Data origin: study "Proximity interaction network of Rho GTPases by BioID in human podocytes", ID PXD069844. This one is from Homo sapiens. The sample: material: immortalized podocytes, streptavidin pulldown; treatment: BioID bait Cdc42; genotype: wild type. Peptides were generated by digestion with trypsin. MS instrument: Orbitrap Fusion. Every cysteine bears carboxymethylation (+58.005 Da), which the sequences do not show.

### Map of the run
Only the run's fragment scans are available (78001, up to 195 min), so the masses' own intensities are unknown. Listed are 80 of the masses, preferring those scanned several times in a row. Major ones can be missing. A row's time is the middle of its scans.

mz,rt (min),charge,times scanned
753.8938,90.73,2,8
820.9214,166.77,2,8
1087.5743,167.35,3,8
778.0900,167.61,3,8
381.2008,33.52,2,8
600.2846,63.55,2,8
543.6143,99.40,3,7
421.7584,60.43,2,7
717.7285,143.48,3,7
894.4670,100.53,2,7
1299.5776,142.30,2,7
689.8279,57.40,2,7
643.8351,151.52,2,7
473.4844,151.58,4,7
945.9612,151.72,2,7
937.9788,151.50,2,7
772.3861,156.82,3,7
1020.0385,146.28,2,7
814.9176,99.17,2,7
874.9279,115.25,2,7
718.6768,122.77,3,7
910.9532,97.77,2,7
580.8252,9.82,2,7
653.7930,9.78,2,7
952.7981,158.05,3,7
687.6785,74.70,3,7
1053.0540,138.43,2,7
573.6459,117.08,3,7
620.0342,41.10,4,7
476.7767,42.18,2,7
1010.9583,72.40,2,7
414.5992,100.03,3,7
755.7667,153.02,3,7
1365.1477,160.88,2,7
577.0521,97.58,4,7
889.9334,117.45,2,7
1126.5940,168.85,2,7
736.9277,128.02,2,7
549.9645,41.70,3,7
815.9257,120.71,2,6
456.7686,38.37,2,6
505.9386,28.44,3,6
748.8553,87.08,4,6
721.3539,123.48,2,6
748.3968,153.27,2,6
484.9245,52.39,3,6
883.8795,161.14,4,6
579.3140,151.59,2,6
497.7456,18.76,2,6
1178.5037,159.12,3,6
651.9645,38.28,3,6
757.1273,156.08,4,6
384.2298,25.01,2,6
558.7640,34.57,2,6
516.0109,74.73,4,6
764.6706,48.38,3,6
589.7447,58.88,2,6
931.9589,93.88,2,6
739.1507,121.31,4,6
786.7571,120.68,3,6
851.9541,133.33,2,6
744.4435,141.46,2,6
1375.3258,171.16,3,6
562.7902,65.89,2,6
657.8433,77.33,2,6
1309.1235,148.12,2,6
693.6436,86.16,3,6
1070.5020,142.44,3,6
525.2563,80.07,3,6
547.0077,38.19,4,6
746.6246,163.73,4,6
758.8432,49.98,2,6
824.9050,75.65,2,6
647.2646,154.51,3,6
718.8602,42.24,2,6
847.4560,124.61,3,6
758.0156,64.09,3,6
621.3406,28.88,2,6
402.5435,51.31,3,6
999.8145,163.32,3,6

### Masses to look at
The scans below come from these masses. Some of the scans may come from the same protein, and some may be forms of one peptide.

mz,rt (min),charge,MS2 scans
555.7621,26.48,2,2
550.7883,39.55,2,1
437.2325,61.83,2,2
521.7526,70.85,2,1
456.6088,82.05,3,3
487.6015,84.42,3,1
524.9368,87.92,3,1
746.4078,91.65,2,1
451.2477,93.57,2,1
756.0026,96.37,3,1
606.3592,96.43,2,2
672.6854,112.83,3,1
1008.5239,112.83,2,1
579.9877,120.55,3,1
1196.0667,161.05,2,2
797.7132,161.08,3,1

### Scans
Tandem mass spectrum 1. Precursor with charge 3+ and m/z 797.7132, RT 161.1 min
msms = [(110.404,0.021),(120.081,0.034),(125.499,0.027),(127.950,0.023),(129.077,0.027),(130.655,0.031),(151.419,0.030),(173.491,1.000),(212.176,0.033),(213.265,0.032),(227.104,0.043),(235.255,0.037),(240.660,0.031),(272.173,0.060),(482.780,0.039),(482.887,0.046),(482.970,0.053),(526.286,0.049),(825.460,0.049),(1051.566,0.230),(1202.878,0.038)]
ID: VFIM(ox)DSCDELIPEYLNFIR (0.60) / another sequence or form (0.40)
Interpreted peaks:
* 120.08 = Imm-F
* 526.29 = y8++
* 825.46 = y6
* 1051.57 = y8

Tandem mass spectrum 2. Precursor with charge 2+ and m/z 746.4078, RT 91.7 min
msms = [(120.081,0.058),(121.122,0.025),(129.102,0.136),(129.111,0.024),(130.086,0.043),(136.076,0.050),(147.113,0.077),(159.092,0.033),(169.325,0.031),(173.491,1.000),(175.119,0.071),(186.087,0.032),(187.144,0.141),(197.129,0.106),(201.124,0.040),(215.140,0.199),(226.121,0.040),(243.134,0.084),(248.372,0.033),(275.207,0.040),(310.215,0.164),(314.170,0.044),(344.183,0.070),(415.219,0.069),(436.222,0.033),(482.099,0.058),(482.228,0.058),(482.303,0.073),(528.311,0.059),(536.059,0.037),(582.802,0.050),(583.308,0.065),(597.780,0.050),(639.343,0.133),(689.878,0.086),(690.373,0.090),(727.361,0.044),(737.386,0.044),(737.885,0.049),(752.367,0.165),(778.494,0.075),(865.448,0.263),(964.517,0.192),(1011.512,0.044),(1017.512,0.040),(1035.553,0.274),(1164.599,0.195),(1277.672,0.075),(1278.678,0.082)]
ID: ITLEAVLNTTCKK (0.99)
Interpreted peaks:
* 129.10 = y1-H2O
* 130.09 = y1-NH3
* 147.11 = y1
* 187.14 = a2
* 197.13 = b2-H2O
* 215.14 = b2
* 243.13 = LE internal
* 275.21 = y2
* 310.22 = b3-H2O
* 314.17 = LEA internal
* 344.18 = TLE internal
* 415.22 = TLEA internal
* 436.22 = y3
* 528.31 = b5
* 582.80 = y10++
* 583.31 = y10++ isotope
* 639.34 = y11++
* 689.88 = y12++
* 752.37 = y6
* 865.45 = y7
* 964.52 = y8
* 1035.55 = y9
* 1164.60 = y10
* 1277.67 = y11
* 1278.68 = y11 isotope

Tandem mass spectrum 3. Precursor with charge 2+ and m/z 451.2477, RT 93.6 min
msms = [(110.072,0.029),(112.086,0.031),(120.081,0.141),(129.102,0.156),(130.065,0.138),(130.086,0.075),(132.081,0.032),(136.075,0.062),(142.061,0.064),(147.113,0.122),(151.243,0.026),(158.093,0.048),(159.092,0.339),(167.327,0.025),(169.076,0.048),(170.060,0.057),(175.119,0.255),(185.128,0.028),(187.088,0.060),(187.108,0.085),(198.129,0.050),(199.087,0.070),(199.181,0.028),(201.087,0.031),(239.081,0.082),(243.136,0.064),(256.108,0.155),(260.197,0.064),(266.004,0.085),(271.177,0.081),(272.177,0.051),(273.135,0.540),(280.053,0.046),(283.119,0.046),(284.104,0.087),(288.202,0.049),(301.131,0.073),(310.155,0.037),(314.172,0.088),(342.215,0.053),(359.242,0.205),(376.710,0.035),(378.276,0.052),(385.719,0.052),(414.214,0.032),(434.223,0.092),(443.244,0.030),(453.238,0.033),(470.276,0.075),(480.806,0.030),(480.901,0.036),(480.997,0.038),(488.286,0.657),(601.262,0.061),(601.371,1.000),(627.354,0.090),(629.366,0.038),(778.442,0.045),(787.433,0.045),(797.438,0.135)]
ID: NWIEALR (0.99)
Interpreted peaks:
* 112.09 = Imm-R-NH3
* 158.09 = y1-NH3
* 159.09 = Imm-W
* 175.12 = y1
* 185.13 = AL internal
* 201.09 = EA internal
* 243.14 = IE internal
* 271.18 = y2-NH3
* 273.14 = a2
* 283.12 = b2-H2O
* 284.10 = b2-NH3
* 288.20 = y2
* 301.13 = b2
* 314.17 = IEA internal
* 342.22 = y3-NH3
* 359.24 = y3
* 385.72 = y6-NH3++
* 414.21 = b3
* 470.28 = y4-H2O
* 488.29 = y4
* 601.37 = y5
* 787.43 = y6

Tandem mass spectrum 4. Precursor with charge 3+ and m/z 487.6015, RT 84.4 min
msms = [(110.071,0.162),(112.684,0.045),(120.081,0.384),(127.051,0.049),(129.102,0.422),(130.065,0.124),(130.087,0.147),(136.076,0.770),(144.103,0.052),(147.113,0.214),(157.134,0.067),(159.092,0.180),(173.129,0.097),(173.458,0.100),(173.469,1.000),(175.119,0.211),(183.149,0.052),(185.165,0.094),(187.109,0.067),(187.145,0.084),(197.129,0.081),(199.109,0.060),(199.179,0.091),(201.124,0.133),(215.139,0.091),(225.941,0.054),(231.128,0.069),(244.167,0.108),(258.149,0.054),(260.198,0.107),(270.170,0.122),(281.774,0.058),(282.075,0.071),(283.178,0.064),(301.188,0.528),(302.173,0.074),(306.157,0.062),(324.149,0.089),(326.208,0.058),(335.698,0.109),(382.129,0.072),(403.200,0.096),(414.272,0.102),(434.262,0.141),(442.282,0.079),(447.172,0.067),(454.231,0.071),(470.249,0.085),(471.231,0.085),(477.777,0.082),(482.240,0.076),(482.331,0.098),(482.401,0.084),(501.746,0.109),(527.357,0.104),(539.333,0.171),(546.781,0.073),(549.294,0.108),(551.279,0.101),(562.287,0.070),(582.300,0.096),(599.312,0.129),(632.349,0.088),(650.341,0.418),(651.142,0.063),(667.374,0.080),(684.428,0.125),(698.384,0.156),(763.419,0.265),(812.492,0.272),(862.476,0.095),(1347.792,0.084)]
ID: KHWFVLTDSSLK (0.99)
Interpreted peaks:
* 110.07 = Imm-H
* 120.08 = Imm-F
* 129.10 = y1-H2O
* 130.09 = y1-NH3
* 147.11 = y1
* 159.09 = Imm-W
* 260.20 = y2
* 434.26 = y4
* 549.29 = y5
* 599.31 = b4
* 650.34 = y6
* 698.38 = b5
* 763.42 = y7
* 862.48 = y8

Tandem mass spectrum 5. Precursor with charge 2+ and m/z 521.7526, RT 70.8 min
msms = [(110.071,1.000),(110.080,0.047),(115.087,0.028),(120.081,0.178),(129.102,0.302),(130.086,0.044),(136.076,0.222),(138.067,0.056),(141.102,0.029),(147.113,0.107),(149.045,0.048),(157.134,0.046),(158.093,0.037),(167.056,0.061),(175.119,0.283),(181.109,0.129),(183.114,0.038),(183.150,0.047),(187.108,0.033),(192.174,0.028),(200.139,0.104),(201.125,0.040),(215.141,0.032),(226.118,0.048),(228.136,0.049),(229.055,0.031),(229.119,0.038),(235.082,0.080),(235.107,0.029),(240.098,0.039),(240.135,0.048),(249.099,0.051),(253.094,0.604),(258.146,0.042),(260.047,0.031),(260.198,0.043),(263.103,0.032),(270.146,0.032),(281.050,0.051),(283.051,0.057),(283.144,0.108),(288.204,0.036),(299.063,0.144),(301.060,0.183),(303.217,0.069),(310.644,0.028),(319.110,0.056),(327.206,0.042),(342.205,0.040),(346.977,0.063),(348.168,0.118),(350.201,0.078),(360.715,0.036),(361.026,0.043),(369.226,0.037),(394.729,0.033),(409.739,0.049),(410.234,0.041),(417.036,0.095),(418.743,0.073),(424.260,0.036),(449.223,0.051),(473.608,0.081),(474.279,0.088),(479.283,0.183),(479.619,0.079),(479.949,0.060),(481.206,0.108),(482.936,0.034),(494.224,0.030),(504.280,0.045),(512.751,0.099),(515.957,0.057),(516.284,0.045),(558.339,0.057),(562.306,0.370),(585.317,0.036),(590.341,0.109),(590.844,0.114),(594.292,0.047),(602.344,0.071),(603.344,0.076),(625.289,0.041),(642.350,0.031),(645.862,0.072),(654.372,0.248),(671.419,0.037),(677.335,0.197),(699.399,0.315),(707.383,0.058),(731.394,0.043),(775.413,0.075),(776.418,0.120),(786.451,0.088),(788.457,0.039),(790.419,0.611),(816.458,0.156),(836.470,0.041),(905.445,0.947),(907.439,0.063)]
ID: HDLDLICR (0.99)
Interpreted peaks:
* 110.07 = Imm-H
* 158.09 = y1-NH3
* 175.12 = y1
* 201.13 = DL-CO internal
* 229.12 = DL internal
* 235.08 = b2-H2O
* 253.09 = b2
* 319.11 = y2-NH3
* 342.21 = LDL internal
* 348.17 = b3-H2O
* 449.22 = y3
* 481.21 = b4
* 512.75 = prec-H2O++
* 562.31 = y4
* 594.29 = b5
* 677.34 = y5
* 707.38 = b6
* 790.42 = y6
* 905.45 = y7

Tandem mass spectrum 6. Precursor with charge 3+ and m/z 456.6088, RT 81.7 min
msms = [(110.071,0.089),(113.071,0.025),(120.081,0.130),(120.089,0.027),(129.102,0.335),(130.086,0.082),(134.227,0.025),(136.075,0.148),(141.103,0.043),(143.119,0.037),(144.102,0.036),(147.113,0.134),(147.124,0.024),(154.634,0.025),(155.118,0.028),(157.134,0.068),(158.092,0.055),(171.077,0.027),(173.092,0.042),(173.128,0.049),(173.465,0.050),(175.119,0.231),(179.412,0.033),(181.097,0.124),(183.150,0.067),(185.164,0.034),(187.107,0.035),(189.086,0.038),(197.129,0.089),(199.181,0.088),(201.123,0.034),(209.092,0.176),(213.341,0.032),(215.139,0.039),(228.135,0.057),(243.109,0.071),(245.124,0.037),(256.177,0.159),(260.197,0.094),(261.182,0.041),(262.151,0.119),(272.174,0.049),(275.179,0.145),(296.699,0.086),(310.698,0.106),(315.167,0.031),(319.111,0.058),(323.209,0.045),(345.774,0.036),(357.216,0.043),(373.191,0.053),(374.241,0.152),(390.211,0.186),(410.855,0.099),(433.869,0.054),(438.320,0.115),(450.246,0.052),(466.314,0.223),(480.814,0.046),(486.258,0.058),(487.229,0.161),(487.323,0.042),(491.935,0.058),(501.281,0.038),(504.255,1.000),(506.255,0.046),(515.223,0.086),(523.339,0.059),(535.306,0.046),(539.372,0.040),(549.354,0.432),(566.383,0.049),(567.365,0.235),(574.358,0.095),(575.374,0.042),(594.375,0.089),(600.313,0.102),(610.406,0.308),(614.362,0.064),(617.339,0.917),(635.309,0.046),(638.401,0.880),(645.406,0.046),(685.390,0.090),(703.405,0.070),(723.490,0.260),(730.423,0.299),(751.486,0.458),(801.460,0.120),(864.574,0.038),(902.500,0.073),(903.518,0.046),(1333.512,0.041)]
ID: RVPLTALLNQSR (0.99)
Interpreted peaks:
* 120.08 = b2-NH3++
* 158.09 = y1-NH3
* 173.09 = TA internal
* 175.12 = y1
* 197.13 = VP internal
* 215.14 = LT internal
* 228.14 = LN internal
* 243.11 = NQ internal
* 245.12 = y2-NH3
* 256.18 = b2
* 262.15 = y2
* 275.18 = b5-H2O++
* 310.70 = b6-H2O++
* 390.21 = y3
* 438.32 = a4
* 466.31 = b4
* 487.23 = y4-NH3
* 504.26 = y4
* 539.37 = a5
* 549.35 = b5-H2O
* 567.37 = b5
* 600.31 = y5-NH3
* 610.41 = a6
* 617.34 = y5
* 638.40 = b6
* 723.49 = a7
* 730.42 = y6
* 751.49 = b7
* 801.46 = y7
* 864.57 = b8
* 902.50 = y8

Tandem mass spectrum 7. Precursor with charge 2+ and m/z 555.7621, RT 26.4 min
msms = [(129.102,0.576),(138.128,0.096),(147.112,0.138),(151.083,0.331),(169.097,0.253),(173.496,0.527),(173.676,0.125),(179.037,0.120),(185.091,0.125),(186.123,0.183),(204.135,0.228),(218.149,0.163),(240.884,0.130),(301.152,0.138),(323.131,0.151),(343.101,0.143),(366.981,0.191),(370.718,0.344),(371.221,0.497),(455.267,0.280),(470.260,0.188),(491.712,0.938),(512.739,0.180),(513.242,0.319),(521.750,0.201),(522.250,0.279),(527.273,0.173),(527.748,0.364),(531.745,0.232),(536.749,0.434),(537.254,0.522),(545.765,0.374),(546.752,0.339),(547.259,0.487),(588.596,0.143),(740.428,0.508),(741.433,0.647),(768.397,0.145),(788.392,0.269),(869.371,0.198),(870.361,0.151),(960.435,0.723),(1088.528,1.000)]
ID: no reliable match

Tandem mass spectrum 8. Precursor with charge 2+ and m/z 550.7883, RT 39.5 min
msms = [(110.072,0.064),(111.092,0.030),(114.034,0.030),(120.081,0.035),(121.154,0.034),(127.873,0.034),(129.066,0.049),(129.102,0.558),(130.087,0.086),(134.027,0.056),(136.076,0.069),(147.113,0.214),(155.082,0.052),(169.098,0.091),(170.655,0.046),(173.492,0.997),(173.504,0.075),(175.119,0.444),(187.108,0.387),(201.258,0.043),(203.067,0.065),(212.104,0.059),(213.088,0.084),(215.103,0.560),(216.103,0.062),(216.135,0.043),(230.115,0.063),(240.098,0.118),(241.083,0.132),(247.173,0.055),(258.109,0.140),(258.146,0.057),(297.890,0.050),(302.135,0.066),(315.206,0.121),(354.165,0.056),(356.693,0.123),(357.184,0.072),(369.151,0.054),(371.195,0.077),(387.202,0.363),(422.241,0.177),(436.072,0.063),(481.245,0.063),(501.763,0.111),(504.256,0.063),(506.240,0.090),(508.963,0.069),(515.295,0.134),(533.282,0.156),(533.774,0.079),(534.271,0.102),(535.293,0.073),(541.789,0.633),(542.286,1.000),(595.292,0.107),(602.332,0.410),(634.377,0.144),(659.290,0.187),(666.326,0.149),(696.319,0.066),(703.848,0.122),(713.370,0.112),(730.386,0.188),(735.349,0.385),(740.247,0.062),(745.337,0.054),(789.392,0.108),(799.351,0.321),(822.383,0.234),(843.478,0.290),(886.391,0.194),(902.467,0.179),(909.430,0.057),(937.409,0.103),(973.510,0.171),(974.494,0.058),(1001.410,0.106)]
ID: EQLQAEVQR (0.90)
Interpreted peaks:
* 175.12 = y1
* 230.12 = a2
* 240.10 = b2-H2O
* 241.08 = b2-NH3
* 258.11 = b2
* 354.17 = b3-NH3
* 356.69 = y6-H2O++
* 357.18 = y6-NH3++
* 371.20 = b3
* 422.24 = y7++
* 481.25 = b4-H2O
* 541.79 = prec-H2O++
* 542.29 = prec-NH3++
* 602.33 = y5
* 713.37 = y6-NH3
* 730.39 = y6
* 843.48 = y7
* 909.43 = b8-NH3

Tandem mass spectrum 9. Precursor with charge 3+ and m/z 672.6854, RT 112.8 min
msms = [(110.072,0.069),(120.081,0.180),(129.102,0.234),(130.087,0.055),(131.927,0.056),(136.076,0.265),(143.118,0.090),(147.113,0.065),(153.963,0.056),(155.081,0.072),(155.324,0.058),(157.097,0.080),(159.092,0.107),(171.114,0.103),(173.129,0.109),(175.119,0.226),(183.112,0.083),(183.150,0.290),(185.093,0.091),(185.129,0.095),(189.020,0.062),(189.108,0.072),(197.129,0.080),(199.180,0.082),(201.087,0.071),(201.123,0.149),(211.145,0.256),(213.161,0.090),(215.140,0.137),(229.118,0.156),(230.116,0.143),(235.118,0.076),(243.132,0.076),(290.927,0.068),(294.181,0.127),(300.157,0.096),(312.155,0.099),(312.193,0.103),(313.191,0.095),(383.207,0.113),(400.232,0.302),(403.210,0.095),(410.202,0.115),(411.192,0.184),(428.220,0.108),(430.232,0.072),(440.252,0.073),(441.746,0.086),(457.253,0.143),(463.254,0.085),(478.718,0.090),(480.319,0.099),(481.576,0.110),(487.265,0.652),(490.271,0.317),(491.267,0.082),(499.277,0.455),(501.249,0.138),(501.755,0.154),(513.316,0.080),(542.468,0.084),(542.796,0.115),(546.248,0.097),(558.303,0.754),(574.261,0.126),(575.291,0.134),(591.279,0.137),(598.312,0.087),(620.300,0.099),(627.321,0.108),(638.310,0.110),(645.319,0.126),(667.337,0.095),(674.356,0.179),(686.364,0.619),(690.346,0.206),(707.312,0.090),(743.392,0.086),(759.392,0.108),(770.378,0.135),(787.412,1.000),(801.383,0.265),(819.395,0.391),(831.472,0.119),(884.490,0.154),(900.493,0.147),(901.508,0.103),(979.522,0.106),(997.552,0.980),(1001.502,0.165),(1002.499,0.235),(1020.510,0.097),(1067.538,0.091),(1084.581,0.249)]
ID: QALDYVELSPLTQASPQR (0.99)
Interpreted peaks:
* 136.08 = Imm-Y
* 157.10 = SP-CO internal
* 173.13 = LS-CO internal
* 175.12 = y1
* 183.11 = LS-H2O internal
* 183.15 = PL-CO internal
* 185.09 = SP internal
* 185.13 = AL internal
* 197.13 = LT-H2O internal
* 201.12 = LS internal
* 211.15 = PL internal
* 215.14 = LT internal
* 229.12 = LD internal
* 230.12 = TQ internal
* 294.18 = PLT-H2O internal
* 300.16 = ALD internal
* 312.19 = PLT internal
* 313.19 = b3
* 383.21 = y3-NH3
* 400.23 = y3
* 410.20 = b4-H2O
* 411.19 = b4-NH3
* 428.22 = b4
* 440.25 = PLTQ internal
* 441.75 = y8-H2O++
* 487.27 = y4
* 490.27 = y9-H2O++
* 499.28 = y9++
* 542.80 = y10++
* 558.30 = y5
* 574.26 = b5-NH3
* 591.28 = b5
* 686.36 = y6
* 690.35 = b6
* 770.38 = y7-NH3
* 787.41 = y7
* 801.38 = b7-H2O
* 819.40 = b7
* 900.49 = y8
* 979.52 = y9-H2O
* 997.55 = y9
* 1001.50 = b9-H2O
* 1002.50 = b9-NH3
* 1067.54 = y10-NH3
* 1084.58 = y10

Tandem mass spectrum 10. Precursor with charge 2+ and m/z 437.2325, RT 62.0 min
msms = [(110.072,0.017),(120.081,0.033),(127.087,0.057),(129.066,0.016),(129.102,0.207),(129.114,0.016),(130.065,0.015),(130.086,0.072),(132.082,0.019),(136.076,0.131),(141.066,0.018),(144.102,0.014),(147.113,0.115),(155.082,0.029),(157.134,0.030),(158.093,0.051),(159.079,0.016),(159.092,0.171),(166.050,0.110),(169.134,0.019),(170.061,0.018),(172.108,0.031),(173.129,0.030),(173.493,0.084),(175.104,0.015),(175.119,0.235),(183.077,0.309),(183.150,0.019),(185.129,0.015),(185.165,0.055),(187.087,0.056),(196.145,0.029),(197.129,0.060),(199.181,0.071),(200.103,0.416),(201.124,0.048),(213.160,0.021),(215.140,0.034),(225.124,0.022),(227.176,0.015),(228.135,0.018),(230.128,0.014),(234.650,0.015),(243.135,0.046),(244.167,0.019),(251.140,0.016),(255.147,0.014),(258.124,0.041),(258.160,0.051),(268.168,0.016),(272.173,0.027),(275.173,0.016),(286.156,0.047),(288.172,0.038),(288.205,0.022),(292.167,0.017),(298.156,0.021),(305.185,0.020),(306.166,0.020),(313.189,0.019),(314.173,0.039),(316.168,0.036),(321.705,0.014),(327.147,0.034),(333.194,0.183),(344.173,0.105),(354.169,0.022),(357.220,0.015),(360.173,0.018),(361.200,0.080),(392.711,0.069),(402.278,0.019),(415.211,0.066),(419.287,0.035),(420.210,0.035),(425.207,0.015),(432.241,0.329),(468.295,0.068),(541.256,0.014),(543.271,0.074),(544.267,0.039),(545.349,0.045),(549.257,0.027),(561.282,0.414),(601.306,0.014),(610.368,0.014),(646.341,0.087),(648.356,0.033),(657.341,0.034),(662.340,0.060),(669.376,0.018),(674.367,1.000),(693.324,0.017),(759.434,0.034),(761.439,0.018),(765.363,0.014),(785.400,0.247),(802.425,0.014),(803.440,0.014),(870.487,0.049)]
ID: AQLEAWR (0.99)
Interpreted peaks:
* 129.11 = Imm-R
* 158.09 = y1-NH3
* 159.09 = Imm-W
* 172.11 = a2
* 175.12 = y1
* 183.08 = b2-NH3
* 200.10 = b2
* 215.14 = LE-CO internal
* 225.12 = LE-H2O internal
* 230.13 = AW-CO internal
* 243.14 = LE internal
* 258.12 = AW internal
* 313.19 = b3
* 314.17 = LEA internal
* 344.17 = y2-NH3
* 361.20 = y2
* 392.71 = y6-H2O++
* 415.21 = y3-NH3
* 425.21 = b4-NH3
* 432.24 = y3
* 543.27 = y4-H2O
* 561.28 = y4
* 657.34 = y5-NH3
* 674.37 = y5
* 785.40 = y6-NH3
* 802.43 = y6

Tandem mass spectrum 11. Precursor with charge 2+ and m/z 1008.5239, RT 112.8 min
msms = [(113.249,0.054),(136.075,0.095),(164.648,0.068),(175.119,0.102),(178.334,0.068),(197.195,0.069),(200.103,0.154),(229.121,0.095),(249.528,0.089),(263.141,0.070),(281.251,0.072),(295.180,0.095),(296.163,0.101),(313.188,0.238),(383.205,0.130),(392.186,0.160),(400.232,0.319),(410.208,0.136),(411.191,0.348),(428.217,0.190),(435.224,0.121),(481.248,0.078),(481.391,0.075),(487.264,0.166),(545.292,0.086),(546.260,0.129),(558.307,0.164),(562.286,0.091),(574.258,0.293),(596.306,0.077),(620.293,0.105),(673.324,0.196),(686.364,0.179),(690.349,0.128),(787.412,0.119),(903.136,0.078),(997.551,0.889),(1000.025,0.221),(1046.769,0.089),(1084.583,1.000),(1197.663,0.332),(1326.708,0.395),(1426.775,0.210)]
Same neutral mass as scan 9, in a different charge state and at about the same time. Recurring here: scan 9's y1, y3, y4, y5, y6, y7, y9 and y10.
ID: QALDYVELSPLTQASPQR (0.99)
Interpreted peaks:
* 136.08 = Imm-Y
* 175.12 = y1
* 200.10 = b2
* 229.12 = LD internal
* 263.14 = YV internal
* 295.18 = b3-H2O
* 296.16 = b3-NH3
* 313.19 = b3
* 383.21 = y3-NH3
* 392.19 = LDY internal
* 400.23 = y3
* 410.21 = b4-H2O
* 411.19 = b4-NH3
* 428.22 = b4
* 487.26 = y4
* 558.31 = y5
* 574.26 = b5-NH3
* 673.32 = b6-NH3
* 686.36 = y6
* 690.35 = b6
* 787.41 = y7
* 997.55 = y9
* 1000.03 = prec-NH3++
* 1084.58 = y10
* 1197.66 = y11
* 1326.71 = y12

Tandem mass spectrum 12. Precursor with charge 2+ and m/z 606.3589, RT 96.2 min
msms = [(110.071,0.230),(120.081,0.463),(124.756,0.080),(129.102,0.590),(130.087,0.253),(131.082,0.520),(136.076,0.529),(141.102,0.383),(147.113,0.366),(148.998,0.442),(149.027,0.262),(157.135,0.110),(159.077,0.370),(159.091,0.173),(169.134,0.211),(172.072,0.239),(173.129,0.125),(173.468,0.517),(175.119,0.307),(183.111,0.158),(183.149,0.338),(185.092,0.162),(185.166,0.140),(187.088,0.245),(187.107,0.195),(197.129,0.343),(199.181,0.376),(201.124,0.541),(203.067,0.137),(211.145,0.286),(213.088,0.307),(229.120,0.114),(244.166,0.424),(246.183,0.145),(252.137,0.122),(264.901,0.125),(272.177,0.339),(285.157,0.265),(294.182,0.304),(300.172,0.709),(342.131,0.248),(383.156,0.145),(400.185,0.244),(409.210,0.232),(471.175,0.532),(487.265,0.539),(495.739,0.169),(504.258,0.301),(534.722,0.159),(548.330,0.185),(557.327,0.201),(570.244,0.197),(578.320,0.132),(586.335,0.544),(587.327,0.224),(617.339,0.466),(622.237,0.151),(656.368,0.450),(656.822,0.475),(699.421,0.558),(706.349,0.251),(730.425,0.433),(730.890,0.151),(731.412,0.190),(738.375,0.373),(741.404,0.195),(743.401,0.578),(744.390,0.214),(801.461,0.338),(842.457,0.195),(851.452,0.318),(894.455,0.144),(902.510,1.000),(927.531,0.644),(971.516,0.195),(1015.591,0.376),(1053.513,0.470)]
Relative to scan 6, the neutral mass is about 156.10 Da lighter. The peaks in common include that scan's y1, y4, y5, y6, y7 and y8.
ID: VPLTALLNQSR (0.99)
Interpreted peaks:
* 169.13 = a2
* 175.12 = y1
* 197.13 = b2
* 504.26 = y4
* 617.34 = y5
* 730.43 = y6
* 801.46 = y7
* 902.51 = y8
* 1015.59 = y9
Likely also present: NGIDILVGTPGR, 2+, precursor 606.34. Ions: b2 172.07, b3 285.16, b4 400.19, y5 487.27, y6 586.34, y7 699.42, y9 927.53

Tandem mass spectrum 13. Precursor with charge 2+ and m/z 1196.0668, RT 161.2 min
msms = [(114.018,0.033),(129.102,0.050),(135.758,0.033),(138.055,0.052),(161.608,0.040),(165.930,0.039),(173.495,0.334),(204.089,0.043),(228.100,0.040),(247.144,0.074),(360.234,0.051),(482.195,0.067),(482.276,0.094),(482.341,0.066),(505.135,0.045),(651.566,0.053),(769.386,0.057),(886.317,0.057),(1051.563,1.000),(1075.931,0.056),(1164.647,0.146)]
ID: VFIM(ox)DSCDELIPEYLNFIR (0.60) / another sequence or form (0.40)
Interpreted peaks:
* 247.14 = b2
* 360.23 = b3
* 1051.56 = y8
* 1164.65 = y9

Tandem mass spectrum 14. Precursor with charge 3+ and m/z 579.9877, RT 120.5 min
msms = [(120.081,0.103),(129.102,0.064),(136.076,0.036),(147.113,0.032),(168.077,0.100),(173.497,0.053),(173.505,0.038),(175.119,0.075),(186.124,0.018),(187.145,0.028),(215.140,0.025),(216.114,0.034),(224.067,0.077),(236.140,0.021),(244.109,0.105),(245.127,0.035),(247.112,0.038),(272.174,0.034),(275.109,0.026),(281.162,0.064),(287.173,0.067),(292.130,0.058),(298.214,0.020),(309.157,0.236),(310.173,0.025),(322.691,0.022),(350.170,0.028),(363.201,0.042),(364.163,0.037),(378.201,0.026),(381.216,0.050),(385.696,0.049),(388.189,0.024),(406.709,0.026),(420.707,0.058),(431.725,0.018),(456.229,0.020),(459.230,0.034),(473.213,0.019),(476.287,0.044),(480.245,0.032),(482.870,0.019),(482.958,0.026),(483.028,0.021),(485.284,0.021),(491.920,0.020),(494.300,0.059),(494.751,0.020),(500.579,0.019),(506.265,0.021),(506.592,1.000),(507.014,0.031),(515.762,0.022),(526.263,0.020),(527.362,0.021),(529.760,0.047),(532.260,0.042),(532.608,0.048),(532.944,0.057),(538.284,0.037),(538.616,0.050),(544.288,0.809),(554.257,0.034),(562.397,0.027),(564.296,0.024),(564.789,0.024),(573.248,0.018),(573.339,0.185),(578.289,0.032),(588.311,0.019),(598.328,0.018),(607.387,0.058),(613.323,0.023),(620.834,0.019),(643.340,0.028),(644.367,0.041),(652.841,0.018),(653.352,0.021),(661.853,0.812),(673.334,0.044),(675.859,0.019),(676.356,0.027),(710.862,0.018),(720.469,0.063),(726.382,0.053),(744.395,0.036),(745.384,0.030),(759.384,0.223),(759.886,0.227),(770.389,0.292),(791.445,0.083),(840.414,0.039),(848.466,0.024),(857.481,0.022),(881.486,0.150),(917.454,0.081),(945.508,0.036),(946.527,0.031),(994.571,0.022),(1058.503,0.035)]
ID: GKQSLETICLLLAYK (0.90)
Interpreted peaks:
* 129.10 = y1-H2O
* 136.08 = Imm-Y
* 147.11 = y1
* 186.12 = b2
* 310.17 = y2
* 381.22 = y3
* 476.29 = y4-H2O
* 494.30 = y4
* 607.39 = y5
* 643.34 = b6
* 720.47 = y6
* 726.38 = b7-H2O
* 744.40 = b7
* 857.48 = b8
* 881.49 = y7
* 994.57 = y8
Likely also present: GWFPFSYTR, 2+, precursor 580.78. Ions: y1 175.12, b2 244.11, y4 526.26, y5 673.33, y6 770.39, y7 917.45

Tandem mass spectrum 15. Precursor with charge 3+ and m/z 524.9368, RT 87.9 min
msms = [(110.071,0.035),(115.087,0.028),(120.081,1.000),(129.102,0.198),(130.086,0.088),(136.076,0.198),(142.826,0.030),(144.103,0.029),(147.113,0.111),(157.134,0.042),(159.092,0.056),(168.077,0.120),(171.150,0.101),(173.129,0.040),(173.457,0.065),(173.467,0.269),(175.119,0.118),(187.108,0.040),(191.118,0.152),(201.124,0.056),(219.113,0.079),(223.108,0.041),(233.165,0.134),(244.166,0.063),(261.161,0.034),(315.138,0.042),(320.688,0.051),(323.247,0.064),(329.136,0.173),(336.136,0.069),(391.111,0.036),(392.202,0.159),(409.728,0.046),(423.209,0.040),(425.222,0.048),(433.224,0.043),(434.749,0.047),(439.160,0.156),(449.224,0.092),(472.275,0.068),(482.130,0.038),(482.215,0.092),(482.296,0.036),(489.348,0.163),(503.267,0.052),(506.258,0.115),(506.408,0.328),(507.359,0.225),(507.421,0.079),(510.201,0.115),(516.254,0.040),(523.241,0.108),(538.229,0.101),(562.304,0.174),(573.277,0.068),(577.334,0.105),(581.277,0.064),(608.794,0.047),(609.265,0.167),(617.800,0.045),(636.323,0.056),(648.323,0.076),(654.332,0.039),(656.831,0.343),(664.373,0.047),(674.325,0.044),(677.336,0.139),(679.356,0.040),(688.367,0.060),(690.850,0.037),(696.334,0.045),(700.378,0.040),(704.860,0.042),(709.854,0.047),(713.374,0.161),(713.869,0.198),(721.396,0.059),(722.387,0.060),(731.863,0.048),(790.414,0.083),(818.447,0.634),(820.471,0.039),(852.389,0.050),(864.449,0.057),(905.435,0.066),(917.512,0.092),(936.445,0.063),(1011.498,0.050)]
Compared with scan 5, the neutral mass is about 530.30 Da heavier. Recurring here: that scan's y1, y3, y4, y5, y6 and y7. Shifted by that mass: that scan's b4 to 1011.50 (b8 here).
ID: FLNRHDLDLICR (0.99)
Interpreted peaks:
* 110.07 = Imm-H
* 120.08 = Imm-F
* 175.12 = y1
* 233.17 = a2
* 261.16 = b2
* 336.14 = y2
* 392.20 = b6++
* 449.22 = y3
* 506.26 = b8++
* 523.24 = NRHD internal
* 562.30 = y4
* 648.32 = y10-NH3++
* 656.83 = y10++
* 677.34 = y5
* 690.85 = b11-H2O++
* 704.86 = y11-NH3++
* 713.37 = y11++
* 713.87 = y11++ isotope
* 790.41 = y6
* 905.44 = y7
* 1011.50 = b8

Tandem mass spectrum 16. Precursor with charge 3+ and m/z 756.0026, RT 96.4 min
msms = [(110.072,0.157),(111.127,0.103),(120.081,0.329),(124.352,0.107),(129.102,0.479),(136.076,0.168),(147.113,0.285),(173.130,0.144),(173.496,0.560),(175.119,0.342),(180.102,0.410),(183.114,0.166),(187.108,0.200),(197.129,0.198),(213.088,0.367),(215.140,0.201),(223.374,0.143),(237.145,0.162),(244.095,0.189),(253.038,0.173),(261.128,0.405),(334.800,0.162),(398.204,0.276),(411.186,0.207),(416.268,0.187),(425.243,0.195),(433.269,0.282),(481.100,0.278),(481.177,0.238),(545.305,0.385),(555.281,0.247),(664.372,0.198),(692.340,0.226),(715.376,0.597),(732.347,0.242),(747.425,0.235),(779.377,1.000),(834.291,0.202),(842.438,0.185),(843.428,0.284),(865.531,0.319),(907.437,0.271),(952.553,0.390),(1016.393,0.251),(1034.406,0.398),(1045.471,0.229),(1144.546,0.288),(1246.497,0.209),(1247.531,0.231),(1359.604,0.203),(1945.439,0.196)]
ID: IFCCHGGLSPDLQSM(ox)EQIR (0.99)
Interpreted peaks:
* 110.07 = Imm-H
* 120.08 = Imm-F
* 175.12 = y1
* 416.27 = y3
* 545.31 = y4
* 692.34 = y5
* 715.38 = y6-CH4SO
* 779.38 = y6
* 834.29 = b7
* 843.43 = y7-CH4SO
* 907.44 = y7
* 1016.39 = b9-H2O
* 1034.41 = b9
* 1246.50 = b11

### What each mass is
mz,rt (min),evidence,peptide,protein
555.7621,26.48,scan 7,unknown,-
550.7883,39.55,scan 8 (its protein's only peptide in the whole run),EQLQAEVQR,JAKMIP3 (rests on one peptide)
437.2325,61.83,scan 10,AQLEAWR,TRIOBP
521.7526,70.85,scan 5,HDLDLICR,PPP1CB (or a close relative)
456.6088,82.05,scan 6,RVPLTALLNQSR,TRIOBP
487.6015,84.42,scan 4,KHWFVLTDSSLK,TRIOBP
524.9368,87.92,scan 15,FLNRHDLDLICR,PPP1CB
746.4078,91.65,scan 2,ITLEAVLNTTCKK,ZCCHC17
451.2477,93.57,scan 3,NWIEALR,TRIOBP
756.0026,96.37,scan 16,IFCCHGGLSPDLQSM(ox)EQIR,PPP1CB (or a close relative)
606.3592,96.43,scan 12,VPLTALLNQSR,TRIOBP
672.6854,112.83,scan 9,QALDYVELSPLTQASPQR,TRIOBP
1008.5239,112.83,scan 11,QALDYVELSPLTQASPQR,TRIOBP
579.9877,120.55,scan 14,GKQSLETICLLLAYK,PPP1CB (or a close relative)
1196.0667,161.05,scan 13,VFIM(ox)DSCDELIPEYLNFIR (uncertain),"HSP90AB1, if the peptide is right"
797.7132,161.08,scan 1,VFIM(ox)DSCDELIPEYLNFIR (uncertain),"HSP90AB1, if the peptide is right"

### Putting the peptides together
- Scans 3, 4, 6, 9, 10, 11 and 12: 6 peptides of TRIO and F-actin-binding protein (TRIOBP, Q9H2D6). These scans cover residues 1809-1820, 1877-1883, 1941-1958, 2043-2054 and 2077-2083 of its 2365 residues.
- Scans 5, 14, 15 and 16: 4 peptides of Serine/threonine-protein phosphatase PP1-beta catalytic subunit (PPP1CB, P62140). These scans cover residues 96-110, 168-186 and 234-245 of its 327 residues. 3 of the peptides could also come from a close relative.